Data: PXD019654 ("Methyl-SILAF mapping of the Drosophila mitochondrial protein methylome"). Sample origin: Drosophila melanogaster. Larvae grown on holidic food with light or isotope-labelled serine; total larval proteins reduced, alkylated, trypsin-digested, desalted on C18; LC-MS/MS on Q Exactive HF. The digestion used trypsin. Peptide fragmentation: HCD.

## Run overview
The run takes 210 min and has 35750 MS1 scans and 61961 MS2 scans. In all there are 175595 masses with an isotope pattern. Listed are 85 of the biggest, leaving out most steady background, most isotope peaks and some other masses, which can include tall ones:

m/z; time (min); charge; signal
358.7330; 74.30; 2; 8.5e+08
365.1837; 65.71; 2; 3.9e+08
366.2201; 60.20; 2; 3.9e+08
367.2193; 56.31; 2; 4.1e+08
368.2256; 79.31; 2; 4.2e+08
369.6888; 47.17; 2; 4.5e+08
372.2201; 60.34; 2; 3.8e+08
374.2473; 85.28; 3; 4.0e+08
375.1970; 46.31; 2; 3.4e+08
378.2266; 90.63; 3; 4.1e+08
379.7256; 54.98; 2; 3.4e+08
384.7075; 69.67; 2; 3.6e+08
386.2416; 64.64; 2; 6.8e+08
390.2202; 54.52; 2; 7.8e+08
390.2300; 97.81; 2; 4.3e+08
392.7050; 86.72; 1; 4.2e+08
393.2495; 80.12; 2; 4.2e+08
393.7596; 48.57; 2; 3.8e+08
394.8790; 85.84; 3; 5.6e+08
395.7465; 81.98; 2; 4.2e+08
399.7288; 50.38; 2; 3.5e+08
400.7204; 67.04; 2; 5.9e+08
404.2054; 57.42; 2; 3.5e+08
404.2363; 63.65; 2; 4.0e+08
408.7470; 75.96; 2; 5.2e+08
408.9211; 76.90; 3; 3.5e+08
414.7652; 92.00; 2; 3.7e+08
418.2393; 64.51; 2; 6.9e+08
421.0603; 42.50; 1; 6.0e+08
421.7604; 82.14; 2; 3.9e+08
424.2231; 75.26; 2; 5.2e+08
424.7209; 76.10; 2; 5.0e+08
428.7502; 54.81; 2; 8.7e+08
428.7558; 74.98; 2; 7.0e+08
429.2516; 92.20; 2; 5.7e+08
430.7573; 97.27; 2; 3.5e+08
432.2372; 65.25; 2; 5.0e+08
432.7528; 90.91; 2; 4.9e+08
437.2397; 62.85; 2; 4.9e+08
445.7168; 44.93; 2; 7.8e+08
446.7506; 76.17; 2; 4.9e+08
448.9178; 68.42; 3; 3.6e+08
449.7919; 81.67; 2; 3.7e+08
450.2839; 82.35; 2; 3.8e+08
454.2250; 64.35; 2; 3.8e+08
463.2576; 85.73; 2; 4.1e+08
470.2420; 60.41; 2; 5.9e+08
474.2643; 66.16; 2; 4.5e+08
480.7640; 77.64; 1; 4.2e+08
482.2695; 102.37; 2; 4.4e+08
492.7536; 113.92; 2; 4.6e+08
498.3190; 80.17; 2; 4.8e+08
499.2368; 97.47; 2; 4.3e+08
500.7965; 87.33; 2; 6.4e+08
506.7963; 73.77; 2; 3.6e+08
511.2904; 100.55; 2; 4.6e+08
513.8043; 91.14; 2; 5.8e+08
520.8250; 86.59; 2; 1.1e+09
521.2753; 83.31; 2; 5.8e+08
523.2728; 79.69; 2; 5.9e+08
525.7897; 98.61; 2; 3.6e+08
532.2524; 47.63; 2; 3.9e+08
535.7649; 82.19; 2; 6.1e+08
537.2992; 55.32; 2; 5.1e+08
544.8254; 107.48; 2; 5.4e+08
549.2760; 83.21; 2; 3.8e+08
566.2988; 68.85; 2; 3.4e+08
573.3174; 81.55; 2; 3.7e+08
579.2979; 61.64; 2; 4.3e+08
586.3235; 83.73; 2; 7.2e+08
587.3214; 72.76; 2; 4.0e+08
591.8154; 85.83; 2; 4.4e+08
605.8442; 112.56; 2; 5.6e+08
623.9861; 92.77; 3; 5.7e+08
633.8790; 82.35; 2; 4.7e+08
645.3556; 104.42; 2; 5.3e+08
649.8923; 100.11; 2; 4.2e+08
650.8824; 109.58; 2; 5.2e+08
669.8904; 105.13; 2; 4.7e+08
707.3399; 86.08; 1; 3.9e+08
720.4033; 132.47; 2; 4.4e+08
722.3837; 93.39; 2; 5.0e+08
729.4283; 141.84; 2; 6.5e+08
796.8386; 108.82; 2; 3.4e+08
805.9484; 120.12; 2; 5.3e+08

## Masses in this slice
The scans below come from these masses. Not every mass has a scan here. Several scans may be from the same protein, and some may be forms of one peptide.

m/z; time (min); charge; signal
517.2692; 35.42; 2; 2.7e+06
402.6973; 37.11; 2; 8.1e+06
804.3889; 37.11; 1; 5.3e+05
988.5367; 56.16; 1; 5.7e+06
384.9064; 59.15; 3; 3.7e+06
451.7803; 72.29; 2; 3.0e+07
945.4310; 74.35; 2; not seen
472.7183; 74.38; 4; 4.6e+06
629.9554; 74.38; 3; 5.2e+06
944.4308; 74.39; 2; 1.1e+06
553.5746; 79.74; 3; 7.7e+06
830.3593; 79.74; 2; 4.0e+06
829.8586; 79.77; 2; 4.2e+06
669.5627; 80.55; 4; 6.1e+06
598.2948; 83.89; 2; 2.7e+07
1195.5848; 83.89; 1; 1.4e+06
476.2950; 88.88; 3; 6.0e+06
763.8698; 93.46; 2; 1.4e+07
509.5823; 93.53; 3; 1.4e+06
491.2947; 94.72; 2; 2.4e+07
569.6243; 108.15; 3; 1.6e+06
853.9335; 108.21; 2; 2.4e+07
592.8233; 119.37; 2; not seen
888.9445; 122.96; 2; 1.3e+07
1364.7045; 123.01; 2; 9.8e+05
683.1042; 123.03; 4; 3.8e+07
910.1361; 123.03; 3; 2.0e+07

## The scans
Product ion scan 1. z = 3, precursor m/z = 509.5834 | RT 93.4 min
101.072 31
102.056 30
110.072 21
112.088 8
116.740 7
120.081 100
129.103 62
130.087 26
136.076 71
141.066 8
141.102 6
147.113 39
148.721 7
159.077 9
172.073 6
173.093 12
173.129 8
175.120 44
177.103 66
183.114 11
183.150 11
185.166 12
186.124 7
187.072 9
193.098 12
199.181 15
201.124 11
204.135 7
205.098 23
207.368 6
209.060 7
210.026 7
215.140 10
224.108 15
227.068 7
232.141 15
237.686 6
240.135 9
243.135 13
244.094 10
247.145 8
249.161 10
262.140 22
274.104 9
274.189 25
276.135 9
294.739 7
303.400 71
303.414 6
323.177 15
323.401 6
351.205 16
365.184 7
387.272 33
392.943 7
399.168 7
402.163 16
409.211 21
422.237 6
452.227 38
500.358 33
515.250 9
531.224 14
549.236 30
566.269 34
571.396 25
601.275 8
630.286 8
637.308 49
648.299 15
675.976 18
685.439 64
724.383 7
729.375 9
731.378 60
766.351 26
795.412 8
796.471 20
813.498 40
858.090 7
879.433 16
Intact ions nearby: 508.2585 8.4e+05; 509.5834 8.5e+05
Match: TGDQFVLEANGYGR [confident]
Assigned peaks: [(101.072, "imm(Q)"), (102.056, "imm(E)"), (112.088, "imm(R-NH3)"), (120.081, "imm(F)"), (136.076, "imm(Y)"), (141.066, "b2-H2O"), (159.077, "b2"), (175.120, "y1"), (232.141, "y2"), (274.104, "b3"), (402.163, "b4"), (452.227, "y4"), (531.224, "b5-H2O"), (549.236, "b5"), (566.269, "y5"), (630.286, "b6-H2O"), (637.308, "y6"), (648.299, "b6"), (766.351, "y7"), (879.433, "y8")]

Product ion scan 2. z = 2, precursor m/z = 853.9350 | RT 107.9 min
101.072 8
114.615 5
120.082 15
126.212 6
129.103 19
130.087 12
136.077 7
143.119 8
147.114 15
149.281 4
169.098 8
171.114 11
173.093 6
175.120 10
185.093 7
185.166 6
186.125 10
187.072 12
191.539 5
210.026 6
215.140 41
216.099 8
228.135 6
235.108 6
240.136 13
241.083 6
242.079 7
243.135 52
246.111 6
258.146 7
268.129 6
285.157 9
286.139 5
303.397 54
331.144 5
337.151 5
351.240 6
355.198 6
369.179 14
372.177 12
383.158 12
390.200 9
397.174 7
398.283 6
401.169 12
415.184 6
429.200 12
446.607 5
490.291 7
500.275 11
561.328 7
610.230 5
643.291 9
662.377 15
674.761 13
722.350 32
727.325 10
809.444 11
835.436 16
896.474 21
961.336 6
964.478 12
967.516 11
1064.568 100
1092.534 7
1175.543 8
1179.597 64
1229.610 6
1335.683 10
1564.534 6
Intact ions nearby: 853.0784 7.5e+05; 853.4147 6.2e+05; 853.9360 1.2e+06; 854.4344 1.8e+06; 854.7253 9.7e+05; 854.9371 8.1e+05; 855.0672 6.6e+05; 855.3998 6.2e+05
Match: LEEGVDPASFTAETLK [confident]
Assigned peaks: [(120.082, "imm(F)"), (129.103, "y1-H2O"), (130.087, "y1-NH3"), (147.114, "y1"), (169.098, "internal PA"), (173.093, "internal TA"), (187.072, "internal EG"), (215.140, "a2"), (235.108, "internal SF"), (243.135, "b2"), (268.129, "internal EGV-H2O"), (286.139, "internal EGV"), (369.179, "internal GVDP"), (372.177, "b3"), (401.169, "internal EGVD"), (415.184, "internal EEGV"), (429.200, "b4"), (490.291, "y4"), (561.328, "y5"), (643.291, "b6"), (662.377, "y6"), (809.444, "y7"), (896.474, "y8"), (967.516, "y9"), (1064.568, "y10"), (1179.597, "y11"), (1335.683, "y13")]

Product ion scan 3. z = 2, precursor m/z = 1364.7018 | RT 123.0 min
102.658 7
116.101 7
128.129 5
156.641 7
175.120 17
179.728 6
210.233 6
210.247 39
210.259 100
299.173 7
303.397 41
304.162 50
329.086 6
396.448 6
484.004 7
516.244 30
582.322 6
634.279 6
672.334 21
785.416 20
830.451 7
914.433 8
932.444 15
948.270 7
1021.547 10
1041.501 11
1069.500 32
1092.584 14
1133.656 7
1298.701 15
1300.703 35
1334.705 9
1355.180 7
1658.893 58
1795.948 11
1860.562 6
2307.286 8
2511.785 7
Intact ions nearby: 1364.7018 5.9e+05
Match: EIEDFLNAHPQVIEAHVIGVPDER as its M+1 isotope [fairly confident]
Assigned peaks: [(175.120, "y1"), (299.173, "internal LNA"), (304.162, "y2"), (516.244, "y4"), (634.279, "b5"), (672.334, "y6"), (785.416, "y7"), (914.433, "b8-H2O"), (932.444, "b8"), (1021.547, "y9"), (1041.501, "a9"), (1069.500, "b9"), (1092.584, "y10"), (1334.705, "y12"), (1355.180, "prec-H2O^2+"), (1658.893, "y15"), (1795.948, "y16")]

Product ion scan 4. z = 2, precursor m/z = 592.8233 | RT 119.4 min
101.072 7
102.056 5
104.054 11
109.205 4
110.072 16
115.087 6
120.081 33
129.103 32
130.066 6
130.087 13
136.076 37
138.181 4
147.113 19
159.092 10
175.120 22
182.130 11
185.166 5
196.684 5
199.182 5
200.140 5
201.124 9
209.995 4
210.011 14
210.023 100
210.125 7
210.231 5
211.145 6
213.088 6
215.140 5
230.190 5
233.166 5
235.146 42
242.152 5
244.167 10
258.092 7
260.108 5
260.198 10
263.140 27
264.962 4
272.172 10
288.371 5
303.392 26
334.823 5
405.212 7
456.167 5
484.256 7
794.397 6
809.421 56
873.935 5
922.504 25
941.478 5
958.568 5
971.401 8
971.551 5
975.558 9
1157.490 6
Match: YVIPIDAFPK, carrying a sodium ion in place of a proton (+21.982 Da) at an undetermined site [fairly confident]
Assigned peaks: [(120.081, "imm(F)"), (129.103, "y1-H2O"), (130.087, "y1-NH3"), (136.076, "imm(Y)"), (147.113, "y1"), (235.146, "a2"), (244.167, "y2"), (263.140, "b2"), (405.212, "y7^2+"), (809.421, "y7"), (922.504, "y8"), (941.478, "b8")]

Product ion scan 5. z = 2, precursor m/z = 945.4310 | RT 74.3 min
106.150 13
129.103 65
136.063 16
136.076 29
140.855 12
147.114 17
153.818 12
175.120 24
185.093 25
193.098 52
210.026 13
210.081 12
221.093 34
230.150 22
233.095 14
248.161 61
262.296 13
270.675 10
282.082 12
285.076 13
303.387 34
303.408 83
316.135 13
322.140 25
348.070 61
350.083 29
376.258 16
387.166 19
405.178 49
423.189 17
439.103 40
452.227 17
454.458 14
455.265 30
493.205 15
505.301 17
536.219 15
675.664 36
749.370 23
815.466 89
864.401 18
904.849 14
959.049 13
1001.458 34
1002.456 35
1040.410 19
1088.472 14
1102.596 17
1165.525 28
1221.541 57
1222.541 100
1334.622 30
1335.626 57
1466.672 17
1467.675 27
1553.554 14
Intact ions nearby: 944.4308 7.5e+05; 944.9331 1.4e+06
Match: GYTTMLGYHDDEEKTK as its M+2 isotope [confident]
Assigned peaks: [(129.103, "y1-H2O"), (136.076, "imm(Y)"), (147.114, "y1"), (193.098, "a2"), (221.093, "b2"), (230.150, "y2-H2O"), (248.161, "y2"), (322.140, "b3"), (376.258, "y3"), (405.178, "b4-H2O"), (423.189, "b4"), (505.301, "y4"), (536.219, "b5-H2O"), (749.370, "y6"), (864.401, "y7"), (1001.458, "y8"), (1002.456, "y8 iso1"), (1221.541, "y10"), (1222.541, "y10 iso1"), (1334.622, "y11"), (1335.626, "y11 iso1")]

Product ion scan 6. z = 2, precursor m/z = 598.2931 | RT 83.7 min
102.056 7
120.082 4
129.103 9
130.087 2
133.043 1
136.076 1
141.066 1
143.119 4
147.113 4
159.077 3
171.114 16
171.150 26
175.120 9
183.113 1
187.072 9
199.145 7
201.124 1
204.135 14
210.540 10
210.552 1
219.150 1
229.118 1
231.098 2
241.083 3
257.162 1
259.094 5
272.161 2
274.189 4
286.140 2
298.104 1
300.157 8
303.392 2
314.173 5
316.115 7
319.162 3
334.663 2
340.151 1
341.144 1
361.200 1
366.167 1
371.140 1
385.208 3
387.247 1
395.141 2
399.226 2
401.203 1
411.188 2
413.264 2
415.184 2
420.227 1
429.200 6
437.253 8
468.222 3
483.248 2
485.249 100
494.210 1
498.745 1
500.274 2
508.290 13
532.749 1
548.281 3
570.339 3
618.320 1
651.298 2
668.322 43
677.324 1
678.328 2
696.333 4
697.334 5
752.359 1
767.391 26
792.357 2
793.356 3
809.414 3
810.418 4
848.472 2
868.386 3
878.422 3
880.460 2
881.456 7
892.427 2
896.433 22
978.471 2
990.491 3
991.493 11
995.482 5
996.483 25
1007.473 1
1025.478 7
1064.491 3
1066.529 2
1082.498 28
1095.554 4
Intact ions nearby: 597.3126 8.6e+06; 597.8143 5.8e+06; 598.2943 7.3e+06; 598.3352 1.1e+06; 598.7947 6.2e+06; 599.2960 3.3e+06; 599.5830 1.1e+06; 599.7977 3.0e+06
Match: LGEEVC(cam)AYVR [confident]
Assigned peaks: [(102.056, "imm(E)"), (133.043, "imm(C(cam))"), (136.076, "imm(Y)"), (143.119, "a2"), (171.114, "b2"), (175.120, "y1"), (257.162, "y2-NH3"), (272.161, "a3"), (274.189, "y2"), (298.104, "internal GEE-H2O"), (300.157, "b3"), (316.115, "internal GEE"), (334.663, "y5^2+"), (395.141, "internal C(cam)AY"), (401.203, "a4"), (411.188, "b4-H2O"), (415.184, "internal GEEV"), (420.227, "y3-NH3"), (429.200, "b4"), (437.253, "y3"), (494.210, "internal VC(cam)AY"), (508.290, "y4"), (532.749, "y9-H2O^2+"), (651.298, "y5-NH3"), (668.322, "y5"), (767.391, "y6"), (878.422, "y7-H2O"), (896.433, "y7"), (1007.473, "y8-H2O"), (1025.478, "y8"), (1064.491, "y9-H2O"), (1082.498, "y9")]

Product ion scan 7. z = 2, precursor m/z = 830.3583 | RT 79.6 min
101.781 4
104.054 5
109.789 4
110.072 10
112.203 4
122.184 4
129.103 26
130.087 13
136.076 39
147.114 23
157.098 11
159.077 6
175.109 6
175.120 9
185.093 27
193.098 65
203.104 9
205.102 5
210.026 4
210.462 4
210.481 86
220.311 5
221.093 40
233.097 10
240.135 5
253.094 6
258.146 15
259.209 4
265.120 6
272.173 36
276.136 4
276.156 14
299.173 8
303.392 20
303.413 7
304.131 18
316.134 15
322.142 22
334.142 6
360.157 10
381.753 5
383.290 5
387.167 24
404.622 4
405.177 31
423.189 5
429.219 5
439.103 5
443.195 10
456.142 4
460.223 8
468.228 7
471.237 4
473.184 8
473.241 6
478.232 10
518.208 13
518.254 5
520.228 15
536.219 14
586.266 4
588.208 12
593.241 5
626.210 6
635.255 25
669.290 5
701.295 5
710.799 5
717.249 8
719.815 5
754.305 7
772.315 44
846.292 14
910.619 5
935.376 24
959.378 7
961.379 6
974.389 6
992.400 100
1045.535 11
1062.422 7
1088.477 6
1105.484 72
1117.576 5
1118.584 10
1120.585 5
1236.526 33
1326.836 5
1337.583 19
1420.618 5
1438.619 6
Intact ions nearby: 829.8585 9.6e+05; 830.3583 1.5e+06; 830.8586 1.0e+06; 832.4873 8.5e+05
Match: GYTTMLGYHDDEEK as its M+1 isotope [confident]
Assigned peaks: [(104.054, "imm(M)"), (110.072, "imm(H)"), (129.103, "y1-H2O"), (130.087, "y1-NH3"), (136.076, "imm(Y)"), (147.114, "y1"), (175.109, "internal TT-CO"), (185.093, "internal TT-H2O"), (193.098, "a2"), (203.104, "internal TT"), (205.102, "internal TM-CO"), (221.093, "b2"), (233.097, "internal TM"), (253.094, "internal HD"), (258.146, "y2-H2O"), (265.120, "internal YT"), (276.156, "y2"), (304.131, "b3-H2O"), (316.134, "internal TTM-H2O"), (322.142, "b3"), (334.142, "internal TTM"), (405.177, "b4-H2O"), (423.189, "b4"), (471.237, "internal LGYH"), (473.184, "internal GYHD"), (520.228, "y4"), (536.219, "b5-H2O"), (635.255, "y5"), (669.290, "y11^2+"), (719.815, "y12^2+"), (754.305, "y6-H2O"), (772.315, "y6"), (935.376, "y7"), (974.389, "y8-H2O"), (992.400, "y8"), (1105.484, "y9"), (1236.526, "y10"), (1337.583, "y11"), (1420.618, "y12-H2O"), (1438.619, "y12")]

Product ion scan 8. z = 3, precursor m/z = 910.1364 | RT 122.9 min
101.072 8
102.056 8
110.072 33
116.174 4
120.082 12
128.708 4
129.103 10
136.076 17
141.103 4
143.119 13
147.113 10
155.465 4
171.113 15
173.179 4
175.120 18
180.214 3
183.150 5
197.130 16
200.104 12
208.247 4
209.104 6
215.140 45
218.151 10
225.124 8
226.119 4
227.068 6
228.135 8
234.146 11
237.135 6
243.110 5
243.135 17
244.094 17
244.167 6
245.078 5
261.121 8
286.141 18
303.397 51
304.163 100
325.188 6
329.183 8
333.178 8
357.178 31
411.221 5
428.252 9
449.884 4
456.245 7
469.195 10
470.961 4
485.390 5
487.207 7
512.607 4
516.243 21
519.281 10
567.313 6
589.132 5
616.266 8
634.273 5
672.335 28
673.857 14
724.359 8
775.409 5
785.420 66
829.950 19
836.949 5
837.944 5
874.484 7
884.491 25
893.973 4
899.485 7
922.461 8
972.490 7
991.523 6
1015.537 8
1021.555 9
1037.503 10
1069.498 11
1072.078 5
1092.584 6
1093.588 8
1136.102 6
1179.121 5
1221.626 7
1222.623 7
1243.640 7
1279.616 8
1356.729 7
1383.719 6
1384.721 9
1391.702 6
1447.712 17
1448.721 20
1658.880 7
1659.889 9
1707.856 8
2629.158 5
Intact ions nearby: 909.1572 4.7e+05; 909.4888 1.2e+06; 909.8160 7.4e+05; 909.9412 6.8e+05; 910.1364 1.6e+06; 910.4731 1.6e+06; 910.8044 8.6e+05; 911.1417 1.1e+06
Match: EIEDFLNAHPQVIEAHVIGVPDER as its M+1 isotope [fairly confident]; EIEDFLN(deam)AHPQVIEAHVIGVPDER [doubtful]
Assigned peaks, taking the likeliest candidate: [(101.072, "imm(Q)"), (102.056, "a1"), (110.072, "imm(H)"), (120.082, "imm(F)"), (143.119, "internal IG-CO"), (171.113, "internal IG"), (175.120, "y1"), (197.130, "internal VP"), (209.104, "internal AH"), (215.140, "a2"), (225.124, "b2-H2O"), (226.119, "internal PQ"), (227.068, "internal ED-H2O"), (228.135, "internal LN"), (237.135, "internal HV"), (243.135, "b2"), (245.078, "internal ED"), (304.163, "y2"), (325.188, "internal PQV"), (469.195, "b4-H2O"), (487.207, "b4"), (516.243, "y4"), (567.313, "internal PQVIE"), (616.266, "b5-H2O"), (634.273, "b5"), (672.335, "y6"), (785.420, "y7"), (829.950, "y15^2+"), (884.491, "y8"), (922.461, "b16^2+"), (1021.555, "y9"), (1069.498, "b9"), (1092.584, "y10"), (1093.588, "y10 iso1"), (1221.626, "y11"), (1222.623, "y11 iso1"), (1658.880, "y15"), (1659.889, "y15 iso1")]

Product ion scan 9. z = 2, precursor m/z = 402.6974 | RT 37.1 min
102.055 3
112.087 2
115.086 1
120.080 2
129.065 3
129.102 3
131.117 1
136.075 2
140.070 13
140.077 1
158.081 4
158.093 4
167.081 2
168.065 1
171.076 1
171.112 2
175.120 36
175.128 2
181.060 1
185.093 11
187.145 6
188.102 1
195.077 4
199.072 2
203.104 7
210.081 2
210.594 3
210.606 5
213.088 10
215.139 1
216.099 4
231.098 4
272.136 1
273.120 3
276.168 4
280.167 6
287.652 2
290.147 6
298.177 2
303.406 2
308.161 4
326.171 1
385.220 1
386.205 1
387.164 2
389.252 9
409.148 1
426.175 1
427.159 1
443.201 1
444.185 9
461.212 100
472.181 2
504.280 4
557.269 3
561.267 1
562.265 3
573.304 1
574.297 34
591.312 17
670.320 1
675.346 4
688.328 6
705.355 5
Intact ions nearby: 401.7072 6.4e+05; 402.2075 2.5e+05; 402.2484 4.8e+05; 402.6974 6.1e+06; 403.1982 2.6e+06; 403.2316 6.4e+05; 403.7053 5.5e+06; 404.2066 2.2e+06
Match: ETIGNDR [confident]
Assigned peaks: [(102.055, "a1"), (112.087, "imm(R-NH3)"), (158.093, "y1-NH3"), (171.112, "internal IG"), (175.120, "y1"), (187.145, "internal TI-CO"), (203.104, "a2"), (213.088, "b2-H2O"), (215.139, "internal TI"), (231.098, "b2"), (272.136, "y2-H2O"), (273.120, "y2-NH3"), (287.652, "y5^2+"), (290.147, "y2"), (326.171, "b3-H2O"), (386.205, "internal TIGN"), (387.164, "y3-NH3"), (443.201, "y4-H2O"), (444.185, "y4-NH3"), (461.212, "y4"), (557.269, "y5-NH3"), (574.297, "y5"), (675.346, "y6")]

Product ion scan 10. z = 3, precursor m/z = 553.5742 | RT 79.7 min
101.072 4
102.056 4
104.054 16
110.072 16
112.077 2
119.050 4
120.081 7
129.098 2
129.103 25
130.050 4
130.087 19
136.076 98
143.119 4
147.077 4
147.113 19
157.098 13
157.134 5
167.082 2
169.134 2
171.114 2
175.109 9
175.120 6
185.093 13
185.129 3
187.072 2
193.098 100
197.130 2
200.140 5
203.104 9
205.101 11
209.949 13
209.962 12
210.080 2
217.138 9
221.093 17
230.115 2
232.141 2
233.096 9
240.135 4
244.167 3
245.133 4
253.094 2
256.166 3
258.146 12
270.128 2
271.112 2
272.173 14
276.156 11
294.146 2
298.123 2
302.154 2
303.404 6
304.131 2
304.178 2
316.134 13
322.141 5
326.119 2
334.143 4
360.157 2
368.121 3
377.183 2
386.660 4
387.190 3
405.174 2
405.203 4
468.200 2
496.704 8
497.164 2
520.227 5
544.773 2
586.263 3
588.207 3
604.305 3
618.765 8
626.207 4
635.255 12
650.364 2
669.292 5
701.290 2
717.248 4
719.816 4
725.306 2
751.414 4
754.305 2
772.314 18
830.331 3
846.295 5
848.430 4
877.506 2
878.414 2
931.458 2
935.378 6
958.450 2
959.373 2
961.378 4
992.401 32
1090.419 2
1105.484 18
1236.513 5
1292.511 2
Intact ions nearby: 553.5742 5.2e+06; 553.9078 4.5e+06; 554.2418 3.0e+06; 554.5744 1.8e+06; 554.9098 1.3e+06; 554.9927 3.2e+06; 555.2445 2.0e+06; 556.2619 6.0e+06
Match: GYTTMLGYHDDEEK [confident]
Assigned peaks: [(102.056, "imm(E)"), (104.054, "imm(M)"), (110.072, "imm(H)"), (129.103, "y1-H2O"), (130.087, "y1-NH3"), (136.076, "imm(Y)"), (143.119, "internal LG-CO"), (147.113, "y1"), (171.114, "internal LG"), (193.098, "a2"), (203.104, "y3^2+"), (205.101, "internal TM-CO"), (217.138, "internal ML-CO"), (221.093, "b2"), (233.096, "internal TM"), (245.133, "internal ML"), (253.094, "internal HD"), (258.146, "y2-H2O"), (276.156, "y2"), (294.146, "a3"), (302.154, "internal MLG"), (304.131, "b3-H2O"), (316.134, "internal TTM-H2O"), (322.141, "b3"), (334.143, "internal TTM"), (368.121, "internal HDD"), (386.660, "y6^2+"), (387.190, "y3-H2O"), (405.174, "b4-H2O"), (405.203, "y3"), (496.704, "y8^2+"), (497.164, "internal HDDE"), (520.227, "y4"), (618.765, "y10^2+"), (635.255, "y5"), (669.292, "y11^2+"), (719.816, "y12^2+"), (754.305, "y6-H2O"), (772.314, "y6"), (935.378, "y7"), (992.401, "y8"), (1105.484, "y9")]

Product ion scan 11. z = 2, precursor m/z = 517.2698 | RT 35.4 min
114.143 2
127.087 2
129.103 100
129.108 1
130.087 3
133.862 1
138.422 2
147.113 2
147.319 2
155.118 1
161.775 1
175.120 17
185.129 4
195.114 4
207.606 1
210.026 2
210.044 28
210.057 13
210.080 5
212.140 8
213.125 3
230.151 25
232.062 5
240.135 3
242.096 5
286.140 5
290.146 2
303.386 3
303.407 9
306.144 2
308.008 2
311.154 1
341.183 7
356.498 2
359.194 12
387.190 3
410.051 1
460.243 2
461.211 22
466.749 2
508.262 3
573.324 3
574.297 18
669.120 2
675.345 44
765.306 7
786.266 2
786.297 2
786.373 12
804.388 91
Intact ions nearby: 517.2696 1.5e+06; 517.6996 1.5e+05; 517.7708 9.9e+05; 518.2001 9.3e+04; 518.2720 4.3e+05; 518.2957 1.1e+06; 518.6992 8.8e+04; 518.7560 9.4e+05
Compared with scan 9, this peptide measures about 229.14 Da heavier. The peaks in common include that scan's y1, y2, y4, y5 and y6. Shifted by that mass: scan 9's b2 to 460.243 (b4 here).
Match: TKETIGNDR [confident]
Assigned peaks: [(175.120, "y1"), (212.140, "b2-H2O"), (213.125, "b2-NH3"), (230.151, "b2"), (290.146, "y2"), (341.183, "b3-H2O"), (359.194, "b3"), (460.243, "b4"), (461.211, "y4"), (466.749, "y8^2+"), (508.262, "prec-H2O^2+"), (573.324, "b5"), (574.297, "y5"), (675.345, "y6"), (786.373, "y7-H2O"), (804.388, "y7")]

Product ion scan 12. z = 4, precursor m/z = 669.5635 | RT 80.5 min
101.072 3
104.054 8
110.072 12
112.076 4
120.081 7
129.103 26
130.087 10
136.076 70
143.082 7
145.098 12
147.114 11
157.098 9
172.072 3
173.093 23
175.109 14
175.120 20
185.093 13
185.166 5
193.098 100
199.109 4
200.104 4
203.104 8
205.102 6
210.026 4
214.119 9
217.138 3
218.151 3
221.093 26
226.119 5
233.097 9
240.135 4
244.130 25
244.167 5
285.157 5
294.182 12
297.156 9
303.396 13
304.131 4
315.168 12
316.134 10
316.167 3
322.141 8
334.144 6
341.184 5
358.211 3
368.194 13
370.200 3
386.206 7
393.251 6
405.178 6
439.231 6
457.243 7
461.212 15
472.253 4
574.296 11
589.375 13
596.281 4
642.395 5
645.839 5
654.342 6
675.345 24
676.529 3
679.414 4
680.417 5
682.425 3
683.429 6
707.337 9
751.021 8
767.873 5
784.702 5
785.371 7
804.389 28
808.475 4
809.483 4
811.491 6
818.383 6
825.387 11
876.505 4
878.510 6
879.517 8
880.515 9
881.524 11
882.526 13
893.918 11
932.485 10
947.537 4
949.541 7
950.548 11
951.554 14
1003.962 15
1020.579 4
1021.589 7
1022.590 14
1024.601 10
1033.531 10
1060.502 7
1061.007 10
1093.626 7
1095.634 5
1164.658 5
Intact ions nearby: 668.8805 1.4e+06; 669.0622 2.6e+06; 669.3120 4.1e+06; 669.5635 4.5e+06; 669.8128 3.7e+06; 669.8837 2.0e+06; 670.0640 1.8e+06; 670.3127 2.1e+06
Match: GYTTMLGYHDDEEKTKETIGNDR as its M+2 isotope [confident]
Assigned peaks: [(104.054, "imm(M)"), (110.072, "imm(H)"), (136.076, "imm(Y)"), (172.072, "internal GN"), (175.109, "internal TT-CO"), (175.120, "y1"), (185.093, "internal TT-H2O"), (193.098, "a2"), (203.104, "internal TT"), (205.102, "internal TM-CO"), (221.093, "b2"), (233.097, "internal TM"), (285.157, "internal IGN"), (304.131, "b3-H2O"), (316.134, "internal TTM-H2O"), (322.141, "b3"), (334.144, "internal TTM"), (386.206, "internal TIGN"), (405.178, "b4-H2O"), (461.212, "y4"), (574.296, "y5"), (596.281, "y15^3+"), (645.839, "y11^2+"), (675.345, "y6"), (707.337, "y18^3+"), (751.021, "y19^3+"), (767.873, "y13^2+"), (784.702, "y20^3+"), (804.389, "y7"), (818.383, "y21^3+"), (825.387, "y14^2+"), (893.918, "y15^2+"), (932.485, "y8"), (1003.962, "y17^2+"), (1033.531, "y9"), (1060.502, "y18^2+"), (1061.007, "y18^2+ iso1")]

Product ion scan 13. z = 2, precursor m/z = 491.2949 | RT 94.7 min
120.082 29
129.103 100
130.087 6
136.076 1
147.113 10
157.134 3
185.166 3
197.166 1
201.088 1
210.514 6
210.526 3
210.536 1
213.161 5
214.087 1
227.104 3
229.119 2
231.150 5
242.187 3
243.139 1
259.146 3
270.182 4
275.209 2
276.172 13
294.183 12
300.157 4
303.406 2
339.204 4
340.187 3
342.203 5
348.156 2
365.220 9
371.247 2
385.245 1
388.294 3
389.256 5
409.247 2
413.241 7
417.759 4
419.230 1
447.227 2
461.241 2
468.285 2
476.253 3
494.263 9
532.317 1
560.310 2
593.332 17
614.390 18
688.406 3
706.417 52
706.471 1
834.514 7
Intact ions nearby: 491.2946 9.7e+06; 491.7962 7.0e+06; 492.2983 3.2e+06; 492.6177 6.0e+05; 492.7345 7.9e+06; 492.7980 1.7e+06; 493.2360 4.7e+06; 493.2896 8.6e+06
Match: FKLVEAFK [confident]
Assigned peaks: [(120.082, "imm(F)"), (129.103, "y1-H2O"), (130.087, "y1-NH3"), (147.113, "y1"), (185.166, "internal LV-CO"), (201.088, "internal EA"), (213.161, "internal LV"), (229.119, "internal VE"), (242.187, "internal KL"), (259.146, "b2-NH3"), (276.172, "b2"), (294.183, "y2"), (300.157, "internal VEA"), (342.203, "internal LVE"), (348.156, "internal EAF"), (365.220, "y3"), (371.247, "b3-H2O"), (389.256, "b3"), (409.247, "y7-NH3^2+"), (413.241, "internal LVEA"), (417.759, "y7^2+"), (447.227, "internal VEAF"), (476.253, "y4-H2O"), (494.263, "y4"), (593.332, "y5"), (688.406, "b6"), (706.417, "y6"), (834.514, "y7")]

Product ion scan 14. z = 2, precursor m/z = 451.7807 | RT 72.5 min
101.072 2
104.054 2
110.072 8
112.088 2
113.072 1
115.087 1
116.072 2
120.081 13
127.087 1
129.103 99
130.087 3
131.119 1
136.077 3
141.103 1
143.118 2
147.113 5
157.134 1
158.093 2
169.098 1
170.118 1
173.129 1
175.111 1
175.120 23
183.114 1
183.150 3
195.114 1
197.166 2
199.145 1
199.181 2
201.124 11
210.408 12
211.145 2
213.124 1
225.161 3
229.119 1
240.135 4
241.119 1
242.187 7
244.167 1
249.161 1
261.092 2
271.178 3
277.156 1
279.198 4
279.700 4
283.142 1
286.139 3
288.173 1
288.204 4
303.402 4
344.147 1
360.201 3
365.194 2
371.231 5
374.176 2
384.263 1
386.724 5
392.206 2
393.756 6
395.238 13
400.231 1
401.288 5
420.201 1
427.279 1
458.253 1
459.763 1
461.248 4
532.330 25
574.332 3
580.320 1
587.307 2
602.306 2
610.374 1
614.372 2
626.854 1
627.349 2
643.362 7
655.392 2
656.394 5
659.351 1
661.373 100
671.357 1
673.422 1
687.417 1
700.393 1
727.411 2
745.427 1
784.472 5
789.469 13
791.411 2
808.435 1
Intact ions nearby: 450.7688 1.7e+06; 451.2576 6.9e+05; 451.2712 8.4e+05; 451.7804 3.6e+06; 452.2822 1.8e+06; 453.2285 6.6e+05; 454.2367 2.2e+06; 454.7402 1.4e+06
Match: LKEMLIR [confident]
Assigned peaks: [(104.054, "imm(M)"), (112.088, "imm(R-NH3)"), (158.093, "y1-NH3"), (175.120, "y1"), (225.161, "b2-NH3"), (242.187, "b2"), (261.092, "internal EM"), (271.178, "y2-NH3"), (288.204, "y2"), (371.231, "b3"), (374.176, "internal EML"), (384.263, "y3-NH3"), (386.724, "y6-NH3^2+"), (395.238, "y6^2+"), (401.288, "y3"), (532.330, "y4"), (643.362, "y5-H2O"), (661.373, "y5"), (789.469, "y6")]

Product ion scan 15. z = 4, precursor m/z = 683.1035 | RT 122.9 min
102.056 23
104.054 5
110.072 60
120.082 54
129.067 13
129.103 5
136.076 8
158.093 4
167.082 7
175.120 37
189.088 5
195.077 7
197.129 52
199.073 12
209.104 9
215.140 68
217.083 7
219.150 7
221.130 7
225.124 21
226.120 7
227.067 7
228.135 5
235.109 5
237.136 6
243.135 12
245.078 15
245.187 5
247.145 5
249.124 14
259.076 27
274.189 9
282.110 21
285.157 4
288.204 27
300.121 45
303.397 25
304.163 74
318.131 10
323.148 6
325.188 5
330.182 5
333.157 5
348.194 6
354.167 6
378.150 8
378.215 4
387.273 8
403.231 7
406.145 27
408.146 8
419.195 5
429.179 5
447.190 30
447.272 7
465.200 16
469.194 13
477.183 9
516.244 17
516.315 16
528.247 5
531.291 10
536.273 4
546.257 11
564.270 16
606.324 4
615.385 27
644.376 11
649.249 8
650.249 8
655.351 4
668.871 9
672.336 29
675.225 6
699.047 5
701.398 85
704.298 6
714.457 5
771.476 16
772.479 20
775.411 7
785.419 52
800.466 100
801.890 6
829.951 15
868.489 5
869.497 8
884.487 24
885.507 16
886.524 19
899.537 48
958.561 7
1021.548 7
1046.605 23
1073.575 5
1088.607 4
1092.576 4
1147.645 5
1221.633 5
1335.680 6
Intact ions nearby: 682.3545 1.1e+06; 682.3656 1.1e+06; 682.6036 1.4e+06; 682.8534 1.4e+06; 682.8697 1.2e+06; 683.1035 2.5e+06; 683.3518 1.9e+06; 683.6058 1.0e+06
Match: EIEDFLNAHPQVIEAHVIGVPDER as its M+2 isotope [fairly confident]
Assigned peaks: [(102.056, "a1"), (110.072, "imm(H)"), (120.082, "imm(F)"), (158.093, "y1-NH3"), (175.120, "y1"), (215.140, "a2"), (225.124, "b2-H2O"), (243.135, "b2"), (304.163, "y2"), (323.148, "internal NAH"), (325.188, "internal PQV"), (354.167, "b3-H2O"), (419.195, "y3"), (469.194, "b4-H2O"), (516.244, "y4"), (672.336, "y6"), (785.419, "y7"), (829.951, "y15^2+"), (884.487, "y8"), (1021.548, "y9"), (1092.576, "y10"), (1221.633, "y11")]

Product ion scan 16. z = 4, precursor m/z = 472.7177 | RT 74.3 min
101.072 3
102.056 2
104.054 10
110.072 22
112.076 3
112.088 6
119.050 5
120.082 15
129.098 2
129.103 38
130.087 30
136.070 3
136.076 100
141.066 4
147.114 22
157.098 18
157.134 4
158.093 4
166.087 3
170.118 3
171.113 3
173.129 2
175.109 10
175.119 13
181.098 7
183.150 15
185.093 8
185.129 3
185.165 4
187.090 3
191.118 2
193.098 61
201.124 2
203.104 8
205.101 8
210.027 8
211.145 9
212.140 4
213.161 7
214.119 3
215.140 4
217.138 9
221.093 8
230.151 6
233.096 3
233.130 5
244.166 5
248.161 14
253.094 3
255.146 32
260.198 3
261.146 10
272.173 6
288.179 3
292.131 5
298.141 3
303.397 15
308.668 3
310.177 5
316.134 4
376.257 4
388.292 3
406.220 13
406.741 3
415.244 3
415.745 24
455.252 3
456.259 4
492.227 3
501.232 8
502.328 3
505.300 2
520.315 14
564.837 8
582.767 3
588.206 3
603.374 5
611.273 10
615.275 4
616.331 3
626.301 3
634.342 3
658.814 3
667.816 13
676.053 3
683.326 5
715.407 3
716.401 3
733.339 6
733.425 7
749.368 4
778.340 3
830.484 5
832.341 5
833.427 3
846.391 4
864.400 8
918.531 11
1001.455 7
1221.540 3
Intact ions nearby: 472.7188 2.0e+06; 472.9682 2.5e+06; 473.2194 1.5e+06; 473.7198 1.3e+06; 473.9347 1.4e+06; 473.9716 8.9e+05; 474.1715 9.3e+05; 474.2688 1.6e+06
Against scan 10, this peptide measures about 229.14 Da heavier. Shared peaks include scan 10's b2 and y1. Shifted by that mass: scan 10's y2 to 505.300 (y4 here), y3 to 634.342 (y5 here), y4 to 749.368 (y6 here), y5 to 864.400 (y7 here), y6 to 1001.455 (y8 here).
Match: GYTTMLGYHDDEEKTK [confident]
Assigned peaks: [(102.056, "imm(E)"), (104.054, "imm(M)"), (110.072, "imm(H)"), (129.103, "y1-H2O"), (130.087, "y1-NH3"), (136.076, "imm(Y)"), (147.114, "y1"), (171.113, "internal LG"), (175.109, "internal TT-CO"), (185.093, "internal TT-H2O"), (193.098, "a2"), (203.104, "internal TT"), (205.101, "internal TM-CO"), (221.093, "b2"), (230.151, "y2-H2O"), (233.096, "internal TM"), (248.161, "y2"), (253.094, "internal HD"), (308.668, "y5-H2O^2+"), (376.257, "y3"), (492.227, "y8-H2O^2+"), (501.232, "y8^2+"), (505.300, "y4"), (582.767, "y9^2+"), (611.273, "y10^2+"), (616.331, "y5-H2O"), (634.342, "y5"), (658.814, "y11-H2O^2+"), (667.816, "y11^2+"), (733.339, "y12^2+"), (749.368, "y6"), (846.391, "y7-H2O"), (864.400, "y7"), (1001.455, "y8"), (1221.540, "y10")]

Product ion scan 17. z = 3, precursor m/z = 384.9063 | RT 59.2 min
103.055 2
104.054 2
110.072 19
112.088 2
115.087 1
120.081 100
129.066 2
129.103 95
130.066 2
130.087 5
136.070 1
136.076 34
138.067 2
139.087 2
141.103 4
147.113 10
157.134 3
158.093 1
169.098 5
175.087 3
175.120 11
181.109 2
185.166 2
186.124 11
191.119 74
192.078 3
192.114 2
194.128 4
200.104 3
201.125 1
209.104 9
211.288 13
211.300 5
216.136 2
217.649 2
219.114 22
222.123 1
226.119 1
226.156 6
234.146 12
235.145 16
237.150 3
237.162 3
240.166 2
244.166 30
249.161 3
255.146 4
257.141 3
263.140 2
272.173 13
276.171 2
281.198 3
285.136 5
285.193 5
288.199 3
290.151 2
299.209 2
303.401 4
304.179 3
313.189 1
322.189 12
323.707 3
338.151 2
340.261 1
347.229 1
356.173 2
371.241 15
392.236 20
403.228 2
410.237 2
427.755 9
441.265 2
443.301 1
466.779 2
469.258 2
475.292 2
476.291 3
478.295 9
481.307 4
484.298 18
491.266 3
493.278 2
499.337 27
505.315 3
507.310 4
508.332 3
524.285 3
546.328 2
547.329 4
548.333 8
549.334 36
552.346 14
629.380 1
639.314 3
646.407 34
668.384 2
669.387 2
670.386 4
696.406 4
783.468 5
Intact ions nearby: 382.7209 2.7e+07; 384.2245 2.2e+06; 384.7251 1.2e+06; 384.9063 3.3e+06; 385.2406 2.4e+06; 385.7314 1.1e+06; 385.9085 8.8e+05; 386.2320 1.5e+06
Match: GKLAHFKVPR [confident]
Assigned peaks: [(110.072, "imm(H)"), (112.088, "imm(R-NH3)"), (120.081, "imm(F)"), (141.103, "b3-H2O^2+"), (158.093, "y1-NH3"), (169.098, "b2-NH3"), (175.120, "y1"), (186.124, "b2"), (255.146, "y2-NH3"), (272.173, "y2"), (281.198, "b3-H2O"), (299.209, "b3"), (322.189, "internal LAH"), (323.707, "y5^2+"), (356.173, "internal AHF"), (371.241, "y3"), (392.236, "y6^2+"), (427.755, "y7^2+"), (469.258, "internal LAHF"), (484.298, "y8^2+"), (499.337, "y4"), (507.310, "b5"), (629.380, "y5-NH3"), (646.407, "y5"), (783.468, "y6")]

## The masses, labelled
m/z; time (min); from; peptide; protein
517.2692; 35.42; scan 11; TKETIGNDR; Acsf2
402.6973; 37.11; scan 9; ETIGNDR; Acsf2
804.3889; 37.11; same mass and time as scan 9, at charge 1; ETIGNDR; Acsf2
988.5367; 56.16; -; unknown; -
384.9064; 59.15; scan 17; GKLAHFKVPR; Acsf2
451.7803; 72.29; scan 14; LKEMLIR; Acsf2
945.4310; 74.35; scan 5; GYTTMLGYHDDEEKTK as its M+2 isotope; Acsf2
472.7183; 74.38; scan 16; GYTTMLGYHDDEEKTK; Acsf2
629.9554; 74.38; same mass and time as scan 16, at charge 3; GYTTMLGYHDDEEKTK; Acsf2
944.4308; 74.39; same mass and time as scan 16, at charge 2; GYTTMLGYHDDEEKTK; Acsf2
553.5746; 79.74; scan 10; GYTTMLGYHDDEEK; Acsf2
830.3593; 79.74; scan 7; GYTTMLGYHDDEEK as its M+1 isotope; Acsf2
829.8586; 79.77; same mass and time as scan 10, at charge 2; GYTTMLGYHDDEEK; Acsf2
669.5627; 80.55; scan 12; GYTTMLGYHDDEEKTKETIGNDR as its M+2 isotope; Acsf2
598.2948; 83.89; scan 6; LGEEVC(cam)AYVR; Acsf2
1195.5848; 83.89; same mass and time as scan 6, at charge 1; LGEEVC(cam)AYVR; Acsf2
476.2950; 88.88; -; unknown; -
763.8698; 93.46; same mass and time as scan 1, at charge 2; TGDQFVLEANGYGR; Acsf2
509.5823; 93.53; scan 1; TGDQFVLEANGYGR; Acsf2
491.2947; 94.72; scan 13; FKLVEAFK; Acsf2
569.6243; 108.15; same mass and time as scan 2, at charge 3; LEEGVDPASFTAETLK; Acsf2
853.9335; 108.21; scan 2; LEEGVDPASFTAETLK; Acsf2
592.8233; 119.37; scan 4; YVIPIDAFPK with a sodium ion in place of a proton (+21.982 Da) (unlocalised); Acsf2
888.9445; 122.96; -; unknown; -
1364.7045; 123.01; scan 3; EIEDFLNAHPQVIEAHVIGVPDER as its M+1 isotope; Acsf2
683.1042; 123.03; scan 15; EIEDFLNAHPQVIEAHVIGVPDER as its M+2 isotope; Acsf2
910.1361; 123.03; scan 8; EIEDFLNAHPQVIEAHVIGVPDER as its M+1 isotope; Acsf2

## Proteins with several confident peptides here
- Scans 1, 2, 3, 4, 5, 6, 7, 8, 9, 10, 11, 12, 13, 14, 15, 16 and 17: 13 peptides of Medium-chain acyl-CoA ligase ACSF2, mitochondrial (Acsf2, Q9VMR6). These scans cover residues 434-456, 460-473, 478-484, 493-542, 547-566 and 575-582 of its 593 residues.